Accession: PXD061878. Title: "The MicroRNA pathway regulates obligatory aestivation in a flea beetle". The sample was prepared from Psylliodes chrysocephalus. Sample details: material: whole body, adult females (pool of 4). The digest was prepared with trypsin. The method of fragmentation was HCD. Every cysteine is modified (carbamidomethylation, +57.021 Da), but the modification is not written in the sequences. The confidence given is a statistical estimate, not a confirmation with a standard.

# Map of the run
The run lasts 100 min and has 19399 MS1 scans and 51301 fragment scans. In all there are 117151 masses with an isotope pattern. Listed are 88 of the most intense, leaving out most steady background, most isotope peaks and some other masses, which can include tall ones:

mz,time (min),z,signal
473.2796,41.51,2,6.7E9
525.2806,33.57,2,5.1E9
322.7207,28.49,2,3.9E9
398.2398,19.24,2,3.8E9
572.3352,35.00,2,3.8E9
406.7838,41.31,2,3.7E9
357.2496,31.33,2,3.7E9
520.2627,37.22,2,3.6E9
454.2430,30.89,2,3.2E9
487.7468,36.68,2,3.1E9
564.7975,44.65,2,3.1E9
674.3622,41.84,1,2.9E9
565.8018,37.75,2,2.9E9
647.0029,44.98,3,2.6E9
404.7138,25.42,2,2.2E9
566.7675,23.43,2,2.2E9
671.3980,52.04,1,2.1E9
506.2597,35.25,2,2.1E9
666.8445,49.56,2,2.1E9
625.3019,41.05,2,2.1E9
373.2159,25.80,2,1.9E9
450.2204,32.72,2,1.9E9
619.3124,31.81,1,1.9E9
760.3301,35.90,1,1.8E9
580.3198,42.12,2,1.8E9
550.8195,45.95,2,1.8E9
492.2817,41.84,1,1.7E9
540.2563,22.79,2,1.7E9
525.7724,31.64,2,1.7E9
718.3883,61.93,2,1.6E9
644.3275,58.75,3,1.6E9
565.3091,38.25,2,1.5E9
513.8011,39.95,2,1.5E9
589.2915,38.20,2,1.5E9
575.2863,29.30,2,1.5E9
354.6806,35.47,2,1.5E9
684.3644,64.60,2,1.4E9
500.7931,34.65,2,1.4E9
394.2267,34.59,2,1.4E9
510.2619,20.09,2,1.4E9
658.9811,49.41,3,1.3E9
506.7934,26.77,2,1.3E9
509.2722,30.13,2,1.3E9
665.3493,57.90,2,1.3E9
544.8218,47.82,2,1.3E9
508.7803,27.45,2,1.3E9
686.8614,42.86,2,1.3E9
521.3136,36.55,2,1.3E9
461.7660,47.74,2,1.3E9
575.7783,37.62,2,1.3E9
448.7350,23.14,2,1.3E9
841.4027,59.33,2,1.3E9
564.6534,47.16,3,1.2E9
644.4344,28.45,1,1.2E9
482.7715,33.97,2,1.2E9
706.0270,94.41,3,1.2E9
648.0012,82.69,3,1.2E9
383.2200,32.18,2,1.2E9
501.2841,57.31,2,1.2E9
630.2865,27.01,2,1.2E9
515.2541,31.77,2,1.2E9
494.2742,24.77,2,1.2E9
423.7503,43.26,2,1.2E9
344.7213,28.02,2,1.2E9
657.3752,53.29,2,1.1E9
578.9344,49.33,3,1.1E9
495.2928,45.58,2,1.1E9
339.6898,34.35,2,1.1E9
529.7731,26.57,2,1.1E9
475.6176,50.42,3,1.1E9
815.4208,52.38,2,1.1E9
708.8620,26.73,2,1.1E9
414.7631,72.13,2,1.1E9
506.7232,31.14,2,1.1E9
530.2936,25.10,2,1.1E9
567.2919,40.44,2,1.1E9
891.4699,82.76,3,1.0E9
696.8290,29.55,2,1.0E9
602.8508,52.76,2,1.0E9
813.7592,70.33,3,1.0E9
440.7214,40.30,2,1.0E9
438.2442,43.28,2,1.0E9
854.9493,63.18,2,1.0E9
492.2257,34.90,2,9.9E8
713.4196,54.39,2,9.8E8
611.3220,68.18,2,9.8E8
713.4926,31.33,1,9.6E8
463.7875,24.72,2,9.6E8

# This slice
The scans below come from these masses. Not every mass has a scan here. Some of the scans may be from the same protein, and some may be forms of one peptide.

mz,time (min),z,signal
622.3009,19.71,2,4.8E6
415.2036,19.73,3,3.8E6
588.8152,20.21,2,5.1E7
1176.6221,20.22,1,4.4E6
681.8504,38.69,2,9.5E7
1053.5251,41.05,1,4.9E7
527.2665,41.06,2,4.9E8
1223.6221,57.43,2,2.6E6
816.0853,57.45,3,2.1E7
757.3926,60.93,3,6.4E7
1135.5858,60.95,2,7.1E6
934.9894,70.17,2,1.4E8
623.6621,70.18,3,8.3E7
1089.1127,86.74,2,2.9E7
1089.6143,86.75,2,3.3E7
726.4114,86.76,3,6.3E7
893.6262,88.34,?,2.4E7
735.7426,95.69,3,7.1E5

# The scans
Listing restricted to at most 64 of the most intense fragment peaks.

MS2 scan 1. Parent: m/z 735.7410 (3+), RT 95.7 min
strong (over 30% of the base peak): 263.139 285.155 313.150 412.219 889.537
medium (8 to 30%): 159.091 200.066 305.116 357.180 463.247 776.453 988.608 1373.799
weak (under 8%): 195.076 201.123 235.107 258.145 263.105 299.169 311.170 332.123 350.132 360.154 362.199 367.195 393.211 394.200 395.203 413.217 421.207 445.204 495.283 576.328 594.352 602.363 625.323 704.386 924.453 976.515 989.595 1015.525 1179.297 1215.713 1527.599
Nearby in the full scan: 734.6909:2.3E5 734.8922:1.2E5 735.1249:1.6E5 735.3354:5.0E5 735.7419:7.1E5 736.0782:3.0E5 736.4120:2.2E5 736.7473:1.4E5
Ions assigned: 362.199 -> y4+, 463.247 -> y5+ +T, 576.328 -> y6+ +L, 776.453 -> y8+ +SL, 889.537 -> y9+ +L, 988.608 -> y10+ +V, 1215.713 -> y12+ +NL, 1373.799 -> y14+ +SA, 200.066 -> b2+ +[Formyl]-GN, 313.150 -> b3+ +L, 412.219 -> b4+ +V, 201.123 -> y2-NH3+, 258.145 -> y3-NH3+, 285.155 -> a3+, 263.139 -> VY internal, 299.169 -> ANL internal, 421.207 -> YSGL internal
What it could be:
- [Formyl]-GNLVYSGLSANLVLSLLTSGAK: 90%

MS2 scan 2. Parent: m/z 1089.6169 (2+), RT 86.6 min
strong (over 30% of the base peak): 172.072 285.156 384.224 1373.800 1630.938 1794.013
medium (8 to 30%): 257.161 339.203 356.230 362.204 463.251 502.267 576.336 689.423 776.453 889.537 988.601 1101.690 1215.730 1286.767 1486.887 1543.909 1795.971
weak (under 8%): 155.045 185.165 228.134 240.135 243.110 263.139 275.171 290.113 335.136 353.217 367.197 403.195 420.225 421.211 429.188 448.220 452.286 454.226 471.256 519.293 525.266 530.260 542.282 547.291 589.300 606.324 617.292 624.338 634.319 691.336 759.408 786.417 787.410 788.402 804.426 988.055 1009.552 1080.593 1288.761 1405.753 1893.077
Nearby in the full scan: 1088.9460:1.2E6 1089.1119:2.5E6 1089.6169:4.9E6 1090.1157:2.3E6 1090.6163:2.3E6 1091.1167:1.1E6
Ions assigned: 275.171 -> y3+ +GAK, 362.204 -> y4+ +S, 463.251 -> y5+ +T, 576.336 -> y6+ +L, 689.423 -> y7+ +L, 776.453 -> y8+ +S, 889.537 -> y9+ +L, 988.601 -> y10+ +V, 1101.690 -> y11+ +L, 1215.730 -> y12+ +N, 1286.767 -> y13+ +A, 1373.800 -> y14+ +S, 1486.887 -> y15+ +L, 1543.909 -> y16+ +G, 1630.938 -> y17+ +S, 1794.013 -> y18+ +Y, 1893.077 -> y19+ +V, 172.072 -> b2+ +GN, 285.156 -> b3+ +L, 384.224 -> b4+ +V, 547.291 -> b5+ +Y, 634.319 -> b6+ +S, 691.336 -> b7+ +G, 804.426 -> b8+ +L, 155.045 -> b2-NH3+, 367.197 -> b4-NH3+, 530.260 -> b5-NH3+, 617.292 -> b6-NH3+, 786.417 -> b8-H2O+, 257.161 -> a3+, 356.230 -> a4+, 519.293 -> a5+, 606.324 -> a6+, 1080.593 -> precursor-NH3++, 228.134 -> NL internal, 263.139 -> VY internal, 421.211 -> YSGL internal
What it could be:
- GNLVYSGLSANLVLSLLTSGAK isolated at M+1: 99%

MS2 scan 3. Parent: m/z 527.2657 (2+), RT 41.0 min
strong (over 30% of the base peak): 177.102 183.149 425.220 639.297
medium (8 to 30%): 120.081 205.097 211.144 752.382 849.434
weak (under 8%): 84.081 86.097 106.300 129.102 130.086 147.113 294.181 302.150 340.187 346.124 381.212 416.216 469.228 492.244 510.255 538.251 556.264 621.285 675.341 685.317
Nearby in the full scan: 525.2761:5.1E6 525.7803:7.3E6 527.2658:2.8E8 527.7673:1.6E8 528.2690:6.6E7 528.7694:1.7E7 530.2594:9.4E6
Ions assigned: 147.113 -> y1+ +K, 294.181 -> y2+ +F, 381.212 -> y3+ +S, 510.255 -> y4+ +E, 639.297 -> y5+ +E, 752.382 -> y6+ +I, 849.434 -> y7+ +P, 425.220 -> y7++, 205.097 -> b2+ +GF, 302.150 -> b3+ +P, 129.102 -> y1-H2O+, 130.086 -> y1-NH3+, 492.244 -> y4-H2O+, 621.285 -> y5-H2O+, 416.216 -> y7-H2O++, 177.102 -> a2+, 183.149 -> PI-CO internal, 211.144 -> PI internal, 340.187 -> PIE internal, 346.124 -> EES internal, 469.228 -> PIEE internal, 556.264 -> PIEES internal, 84.081 -> immonium K-NH3, 86.097 -> immonium L/I, 120.081 -> immonium F
What it could be:
- GFPIEESFK: 99%

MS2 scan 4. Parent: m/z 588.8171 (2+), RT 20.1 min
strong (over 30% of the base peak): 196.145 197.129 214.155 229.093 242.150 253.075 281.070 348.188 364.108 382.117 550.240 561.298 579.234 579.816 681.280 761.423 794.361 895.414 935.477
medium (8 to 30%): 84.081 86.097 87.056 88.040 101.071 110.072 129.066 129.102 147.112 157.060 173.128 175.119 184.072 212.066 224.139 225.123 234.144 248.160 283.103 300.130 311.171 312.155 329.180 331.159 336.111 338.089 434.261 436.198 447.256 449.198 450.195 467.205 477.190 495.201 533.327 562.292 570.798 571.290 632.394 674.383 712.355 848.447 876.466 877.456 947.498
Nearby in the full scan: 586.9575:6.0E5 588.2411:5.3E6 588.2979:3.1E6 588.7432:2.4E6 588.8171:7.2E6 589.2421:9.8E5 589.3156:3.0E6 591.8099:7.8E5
Ions assigned: 147.112 -> y1+ +K, 234.144 -> y2+ +S, 348.188 -> y3+ +N, 447.256 -> y4+ +V, 561.298 -> y5+ +N, 674.383 -> y6+ +L, 848.447 -> y8+ +SS, 935.477 -> y9+ +S, 242.150 -> b2+ +QL, 329.180 -> b3+ +S, 129.102 -> y1-H2O+, 331.159 -> y3-NH3+, 224.139 -> b2-H2O+, 225.123 -> b2-NH3+, 311.171 -> b3-H2O+, 312.155 -> b3-NH3+, 712.355 -> b7-H2O+, 101.071 -> a1+, 214.155 -> a2+, 84.081 -> immonium K-NH3, 86.097 -> immonium L/I, 87.056 -> immonium N
What it could be:
- QLSSSLNVNSK: 99%

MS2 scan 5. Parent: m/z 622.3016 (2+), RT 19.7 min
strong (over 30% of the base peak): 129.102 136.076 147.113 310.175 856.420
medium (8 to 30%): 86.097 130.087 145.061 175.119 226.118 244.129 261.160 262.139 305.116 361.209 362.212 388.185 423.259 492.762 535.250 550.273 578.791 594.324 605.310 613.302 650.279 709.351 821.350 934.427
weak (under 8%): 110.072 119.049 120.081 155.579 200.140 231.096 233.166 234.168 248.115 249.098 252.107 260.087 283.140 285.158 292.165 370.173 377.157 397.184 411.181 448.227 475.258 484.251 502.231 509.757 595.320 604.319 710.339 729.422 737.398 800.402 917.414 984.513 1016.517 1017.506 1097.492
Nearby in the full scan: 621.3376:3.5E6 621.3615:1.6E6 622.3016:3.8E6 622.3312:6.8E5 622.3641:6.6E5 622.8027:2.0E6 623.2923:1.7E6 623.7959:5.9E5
Ions assigned: 147.113 -> y1+ +K, 310.175 -> y2+ +Y, 423.259 -> y3+ +L, 594.324 -> y5+ +GN, 709.351 -> y6+ +N[Deamidated], 856.420 -> y7+ +F, 984.513 -> y8+ +K, 492.762 -> y8++, 550.273 -> y9++ +D, 578.791 -> y10++ +G, 145.061 -> b2+ +SG, 260.087 -> b3+ +D, 388.185 -> b4+ +K, 535.250 -> b5+ +F, 650.279 -> b6+ +N[Deamidated], 821.350 -> b8+ +GN, 411.181 -> b8++, 934.427 -> b9+ +L, 1097.492 -> b10+ +Y, 129.102 -> y1-H2O+, 130.087 -> y1-NH3+, 292.165 -> y2-H2O+, 484.251 -> y8-NH3++, 370.173 -> b4-H2O+, 613.302 -> precursor-H2O++, 244.129 -> DK internal, 285.158 -> GNL internal, 86.097 -> immonium L/I, 120.081 -> immonium F, 136.076 -> immonium Y
What it could be:
- SGDKFN[Deamidated]GNLYK: 99%

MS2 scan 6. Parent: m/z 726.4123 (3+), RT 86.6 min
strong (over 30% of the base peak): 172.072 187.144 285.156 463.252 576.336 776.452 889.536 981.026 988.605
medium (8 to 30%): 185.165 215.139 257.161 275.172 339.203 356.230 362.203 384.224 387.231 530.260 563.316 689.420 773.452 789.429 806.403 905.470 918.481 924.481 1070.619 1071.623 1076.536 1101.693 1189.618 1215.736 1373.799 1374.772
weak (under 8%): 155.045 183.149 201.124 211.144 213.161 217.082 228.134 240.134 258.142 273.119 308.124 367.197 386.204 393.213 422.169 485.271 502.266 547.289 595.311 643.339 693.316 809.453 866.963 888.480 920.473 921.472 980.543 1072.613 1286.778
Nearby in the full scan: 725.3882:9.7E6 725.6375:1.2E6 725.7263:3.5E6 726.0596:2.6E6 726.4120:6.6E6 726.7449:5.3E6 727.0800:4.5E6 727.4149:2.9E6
Compared with scan 1, this peptide measures about 27.99 Da lighter. Recurring here: that scan's y4+, y5+, y6+, y8+, y9+, y10+, y12+ and y14+. Moved by the same mass: that scan's b3+ to 285.156, b4+ to 384.224.
Ions assigned: 275.172 -> y3+ +GAK, 362.203 -> y4+ +S, 463.252 -> y5+ +T, 576.336 -> y6+ +L, 689.420 -> y7+ +L, 776.452 -> y8+ +S, 889.536 -> y9+ +L, 988.605 -> y10+ +V, 1101.693 -> y11+ +L, 1215.736 -> y12+ +N, 1286.778 -> y13+ +A, 1373.799 -> y14+ +S, 172.072 -> b2+ +GN, 285.156 -> b3+ +L, 384.224 -> b4+ +V, 547.289 -> b5+ +Y, 1076.536 -> b11+, 1189.618 -> b12+ +L, 201.124 -> y2-NH3+, 258.142 -> y3-NH3+, 155.045 -> b2-NH3+, 367.197 -> b4-NH3+, 530.260 -> b5-NH3+, 257.161 -> a3+, 356.230 -> a4+, 185.165 -> LV-CO internal, 187.144 -> LT-CO internal, 213.161 -> LV internal, 215.139 -> LT internal, 228.134 -> NL internal, 273.119 -> SAN internal, 308.124 -> YSG internal, 386.204 -> LSAN internal
What it could be:
- GNLVYSGLSANLVLSLLTSGAK: 99%

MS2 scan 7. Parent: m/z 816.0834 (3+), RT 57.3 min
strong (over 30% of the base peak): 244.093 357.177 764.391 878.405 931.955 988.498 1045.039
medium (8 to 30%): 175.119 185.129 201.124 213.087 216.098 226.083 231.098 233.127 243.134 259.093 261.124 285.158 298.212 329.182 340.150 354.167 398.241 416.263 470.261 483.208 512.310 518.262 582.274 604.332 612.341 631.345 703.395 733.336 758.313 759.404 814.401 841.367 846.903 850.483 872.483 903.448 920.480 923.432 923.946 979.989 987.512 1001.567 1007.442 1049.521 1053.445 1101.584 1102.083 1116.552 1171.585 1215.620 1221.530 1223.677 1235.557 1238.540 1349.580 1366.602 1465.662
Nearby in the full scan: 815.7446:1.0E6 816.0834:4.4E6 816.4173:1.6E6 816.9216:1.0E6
Ions assigned: 1238.540 -> y10+, 1366.602 -> y11+ +Q, 1465.662 -> y12+ +V, 733.336 -> y12++, 846.903 -> y14++ +NL, 903.448 -> y15++ +L, 931.955 -> y16++ +G, 988.498 -> y17++ +L, 1045.039 -> y18++ +L, 1101.584 -> y19++ +L, 244.093 -> b2+ +NE, 357.177 -> b3+ +L, 470.261 -> b4+ +L, 1349.580 -> y11-NH3+, 923.432 -> y16-NH3++, 979.989 -> y17-NH3++, 226.083 -> b2-H2O+, 340.150 -> b3-NH3+, 216.098 -> a2+, 329.182 -> a3+, 231.098 -> EE-CO internal, 243.134 -> EL internal, 259.093 -> EE internal, 285.158 -> GLN internal, 398.241 -> LGLN internal, 1102.083 -> y19++ 13C
What it could be:
- NELLLGLNLVQNDEERNNGYK isolated at M+1: 90%

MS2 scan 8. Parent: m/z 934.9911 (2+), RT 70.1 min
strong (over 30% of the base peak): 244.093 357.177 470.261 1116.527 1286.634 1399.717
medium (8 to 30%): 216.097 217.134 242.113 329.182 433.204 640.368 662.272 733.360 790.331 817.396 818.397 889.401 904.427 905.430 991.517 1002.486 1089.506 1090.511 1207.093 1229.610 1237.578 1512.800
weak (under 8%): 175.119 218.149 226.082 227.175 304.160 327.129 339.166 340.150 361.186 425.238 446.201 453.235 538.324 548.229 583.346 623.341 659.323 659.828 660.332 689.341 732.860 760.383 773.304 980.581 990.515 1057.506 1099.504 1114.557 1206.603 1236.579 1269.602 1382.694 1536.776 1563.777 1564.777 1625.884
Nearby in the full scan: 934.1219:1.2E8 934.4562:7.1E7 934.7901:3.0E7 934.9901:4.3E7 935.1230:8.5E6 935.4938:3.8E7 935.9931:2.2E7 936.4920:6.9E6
Ions assigned: 175.119 -> y1+ +R, 304.160 -> y2+ +E, 433.204 -> y3+ +E, 548.229 -> y4+ +D, 662.272 -> y5+ +N, 790.331 -> y6+ +Q, 889.401 -> y7+ +V, 1002.486 -> y8+ +L, 1116.527 -> y9+ +N, 1229.610 -> y10+ +L, 1286.634 -> y11+ +G, 1399.717 -> y12+ +L, 1512.800 -> y13+ +L, 1625.884 -> y14+ +L, 244.093 -> b2+ +NE, 357.177 -> b3+ +L, 470.261 -> b4+ +L, 583.346 -> b5+ +L, 640.368 -> b6+ +G, 980.581 -> b9+ +LNL, 773.304 -> y6-NH3+, 1099.504 -> y9-NH3+, 1269.602 -> y11-NH3+, 1382.694 -> y12-NH3+, 226.082 -> b2-H2O+, 339.166 -> b3-H2O+, 340.150 -> b3-NH3+, 453.235 -> b4-NH3+, 623.341 -> b6-NH3+, 216.097 -> a2+, 329.182 -> a3+, 227.175 -> LL internal
What it could be:
- NELLLGLNLVQNDEER: 99%

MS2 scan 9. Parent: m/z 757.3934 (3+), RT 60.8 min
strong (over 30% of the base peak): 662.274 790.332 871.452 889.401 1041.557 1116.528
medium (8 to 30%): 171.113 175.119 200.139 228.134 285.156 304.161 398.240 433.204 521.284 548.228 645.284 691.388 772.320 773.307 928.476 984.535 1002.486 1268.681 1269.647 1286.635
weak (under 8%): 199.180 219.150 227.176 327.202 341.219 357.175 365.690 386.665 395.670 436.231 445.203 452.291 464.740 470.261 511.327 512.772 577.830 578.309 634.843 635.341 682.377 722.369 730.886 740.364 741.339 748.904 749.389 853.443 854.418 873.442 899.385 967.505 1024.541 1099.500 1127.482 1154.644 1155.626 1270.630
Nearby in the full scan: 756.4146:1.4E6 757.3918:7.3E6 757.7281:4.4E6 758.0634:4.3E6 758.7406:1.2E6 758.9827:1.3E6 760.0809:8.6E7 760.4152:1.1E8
Against scan 8, the neutral mass is about 401.19 Da heavier. The peaks in common include that scan's y3+, y4+, y5+, y6+, y7+, y8+, y9+ and y11+. Moved by the same mass: scan 8's b2+ to 645.284 (b6+ here), b4+ to 871.452 (b8+ here), b5+ to 984.535 (b9+ here), b6+ to 1041.557 (b10+ here).
Ions assigned: 175.119 -> y1+ +R, 304.161 -> y2+ +E, 433.204 -> y3+ +E, 548.228 -> y4+ +D, 662.274 -> y5+ +N, 790.332 -> y6+ +Q, 395.670 -> y6++, 889.401 -> y7+ +V, 445.203 -> y7++, 1002.486 -> y8+ +L, 1116.528 -> y9+ +N, 1286.635 -> y11+ +GL, 645.284 -> b6+, 871.452 -> b8+ +LL, 436.231 -> b8++, 984.535 -> b9+ +L, 1041.557 -> b10+ +G, 521.284 -> b10++, 1154.644 -> b11+ +L, 577.830 -> b11++, 1268.681 -> b12+ +N, 634.843 -> b12++, 691.388 -> b13++ +L, 772.320 -> y6-H2O+, 773.307 -> y6-NH3+, 386.665 -> y6-H2O++, 1099.500 -> y9-NH3+, 740.364 -> b7-H2O+, 741.339 -> b7-NH3+, 853.443 -> b8-H2O+, 854.418 -> b8-NH3+, 967.505 -> b9-NH3+, 512.772 -> b10-NH3++, 682.377 -> b13-H2O++, 171.113 -> LG internal, 199.180 -> LL-CO internal, 200.139 -> LN-CO internal, 227.176 -> LL internal, 228.134 -> LN internal, 285.156 -> GLN internal, 327.202 -> NLV internal, 341.219 -> LNL internal, 357.175 -> NEL internal, 398.240 -> LGLN internal, 470.261 -> NELL internal, 635.341 -> b12++ 13C
What it could be:
- GDTKNELLLGLNLVQNDEER: 99%

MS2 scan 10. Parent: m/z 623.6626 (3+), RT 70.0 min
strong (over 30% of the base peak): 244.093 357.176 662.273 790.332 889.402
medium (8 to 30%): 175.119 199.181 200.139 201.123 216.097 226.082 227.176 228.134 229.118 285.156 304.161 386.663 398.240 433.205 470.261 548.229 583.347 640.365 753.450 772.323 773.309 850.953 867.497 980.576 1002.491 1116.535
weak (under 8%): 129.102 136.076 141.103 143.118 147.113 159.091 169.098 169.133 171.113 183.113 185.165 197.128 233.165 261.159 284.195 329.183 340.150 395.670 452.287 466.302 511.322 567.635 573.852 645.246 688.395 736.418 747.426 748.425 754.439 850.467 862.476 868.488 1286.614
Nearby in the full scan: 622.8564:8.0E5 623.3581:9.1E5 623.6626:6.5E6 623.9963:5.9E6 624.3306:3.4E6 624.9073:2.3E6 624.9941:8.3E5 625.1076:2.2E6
Same neutral mass as scan 8, at another charge and at about the same time. Shared peaks include scan 8's y2+, y3+, y4+, y5+, y6+, y7+, y8+ and y9+.
Ions assigned: 175.119 -> y1+ +R, 304.161 -> y2+ +E, 433.205 -> y3+ +E, 548.229 -> y4+ +D, 662.273 -> y5+ +N, 790.332 -> y6+ +Q, 395.670 -> y6++, 889.402 -> y7+ +V, 1002.491 -> y8+ +L, 1116.535 -> y9+ +N, 244.093 -> b2+ +NE, 357.176 -> b3+ +L, 470.261 -> b4+ +L, 583.347 -> b5+ +L, 640.365 -> b6+ +G, 753.450 -> b7+ +L, 867.497 -> b8+ +N, 980.576 -> b9+ +L, 645.246 -> y5-NH3+, 772.323 -> y6-H2O+, 773.309 -> y6-NH3+, 386.663 -> y6-H2O++, 226.082 -> b2-H2O+, 340.150 -> b3-NH3+, 736.418 -> b7-NH3+, 850.467 -> b8-NH3+, 216.097 -> a2+, 329.183 -> a3+, 143.118 -> LG-CO internal, 171.113 -> LG internal, 199.181 -> LL-CO internal, 200.139 -> LN-CO internal, 227.176 -> LL internal, 228.134 -> LN internal, 284.195 -> LLG internal, 285.156 -> GLN internal, 398.240 -> LGLN internal
What it could be:
- NELLLGLNLVQNDEER: 99%

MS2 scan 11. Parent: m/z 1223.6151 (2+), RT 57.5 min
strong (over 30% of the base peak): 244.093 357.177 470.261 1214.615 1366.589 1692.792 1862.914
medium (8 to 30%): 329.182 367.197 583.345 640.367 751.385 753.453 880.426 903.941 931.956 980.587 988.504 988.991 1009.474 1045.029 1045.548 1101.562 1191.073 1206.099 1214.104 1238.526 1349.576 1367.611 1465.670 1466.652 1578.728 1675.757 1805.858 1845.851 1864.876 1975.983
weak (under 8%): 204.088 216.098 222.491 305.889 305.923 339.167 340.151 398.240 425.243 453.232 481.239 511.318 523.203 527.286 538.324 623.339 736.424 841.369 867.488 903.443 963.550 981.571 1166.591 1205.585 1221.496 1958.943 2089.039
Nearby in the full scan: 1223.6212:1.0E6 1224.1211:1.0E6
Ions assigned: 367.197 -> y3+ +GYK, 481.239 -> y4+ +N, 751.385 -> y6+ +RN, 880.426 -> y7+ +E, 1009.474 -> y8+ +E, 1238.526 -> y10+ +ND, 1366.589 -> y11+ +Q, 1465.670 -> y12+ +V, 1578.728 -> y13+ +L, 1692.792 -> y14+ +N, 1805.858 -> y15+ +L, 903.443 -> y15++, 1862.914 -> y16+ +G, 931.956 -> y16++, 1975.983 -> y17+ +L, 988.504 -> y17++, 2089.039 -> y18+ +L, 1045.029 -> y18++, 1101.562 -> y19++ +L, 244.093 -> b2+ +NE, 357.177 -> b3+ +L, 470.261 -> b4+ +L, 583.345 -> b5+ +L, 640.367 -> b6+ +G, 753.453 -> b7+ +L, 867.488 -> b8+ +N, 980.587 -> b9+ +L, 1221.496 -> y10-NH3+, 1349.576 -> y11-NH3+, 1675.757 -> y14-NH3+, 1845.851 -> y16-NH3+, 1958.943 -> y17-NH3+, 339.167 -> b3-H2O+, 340.151 -> b3-NH3+, 453.232 -> b4-NH3+, 623.339 -> b6-NH3+, 736.424 -> b7-NH3+, 963.550 -> b9-NH3+, 216.098 -> a2+, 329.182 -> a3+, 1214.104 -> precursor-H2O++, 1214.615 -> precursor-NH3++, 398.240 -> LGLN internal, 903.941 -> y15++ 13C
What it could be:
- NELLLGLNLVQNDEERNNGYK isolated at M+1: 90%

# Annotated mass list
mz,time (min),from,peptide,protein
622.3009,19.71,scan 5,SGDKFN[Deamidated]GNLYK,Serpin domain-containing protein (A0A9P0CN97)
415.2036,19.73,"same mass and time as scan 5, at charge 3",SGDKFN[Deamidated]GNLYK,Serpin domain-containing protein (A0A9P0CN97)
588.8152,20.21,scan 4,QLSSSLNVNSK,Serpin domain-containing protein (A0A9P0CN97)
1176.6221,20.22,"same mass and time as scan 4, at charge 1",QLSSSLNVNSK,Serpin domain-containing protein (A0A9P0CN97)
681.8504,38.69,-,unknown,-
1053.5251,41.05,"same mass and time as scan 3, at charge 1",GFPIEESFK,Serpin domain-containing protein (A0A9P0CN97)
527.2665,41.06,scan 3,GFPIEESFK,Serpin domain-containing protein (A0A9P0CN97)
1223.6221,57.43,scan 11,NELLLGLNLVQNDEERNNGYK isolated at M+1,Serpin domain-containing protein (A0A9P0CN97)
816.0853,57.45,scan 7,NELLLGLNLVQNDEERNNGYK isolated at M+1,Serpin domain-containing protein (A0A9P0CN97)
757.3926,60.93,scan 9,GDTKNELLLGLNLVQNDEER,Serpin domain-containing protein (A0A9P0CN97)
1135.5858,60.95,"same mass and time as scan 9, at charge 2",GDTKNELLLGLNLVQNDEER,Serpin domain-containing protein (A0A9P0CN97)
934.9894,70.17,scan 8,NELLLGLNLVQNDEER,Serpin domain-containing protein (A0A9P0CN97)
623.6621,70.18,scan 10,NELLLGLNLVQNDEER,Serpin domain-containing protein (A0A9P0CN97)
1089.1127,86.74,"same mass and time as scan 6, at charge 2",GNLVYSGLSANLVLSLLTSGAK,Serpin domain-containing protein (A0A9P0CN97)
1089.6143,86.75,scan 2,GNLVYSGLSANLVLSLLTSGAK isolated at M+1,Serpin domain-containing protein (A0A9P0CN97)
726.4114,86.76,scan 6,GNLVYSGLSANLVLSLLTSGAK,Serpin domain-containing protein (A0A9P0CN97)
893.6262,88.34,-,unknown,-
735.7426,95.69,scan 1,[Formyl]-GNLVYSGLSANLVLSLLTSGAK,Serpin domain-containing protein (A0A9P0CN97)

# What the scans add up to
- Scans 1, 2, 3, 4, 5, 6, 7, 8, 9, 10 and 11: 7 peptides of Serpin domain-containing protein (PSYICH_LOCUS5996, A0A9P0CN97). These scans cover residues 30-40, 48-105 and 120-128 of its 389 residues.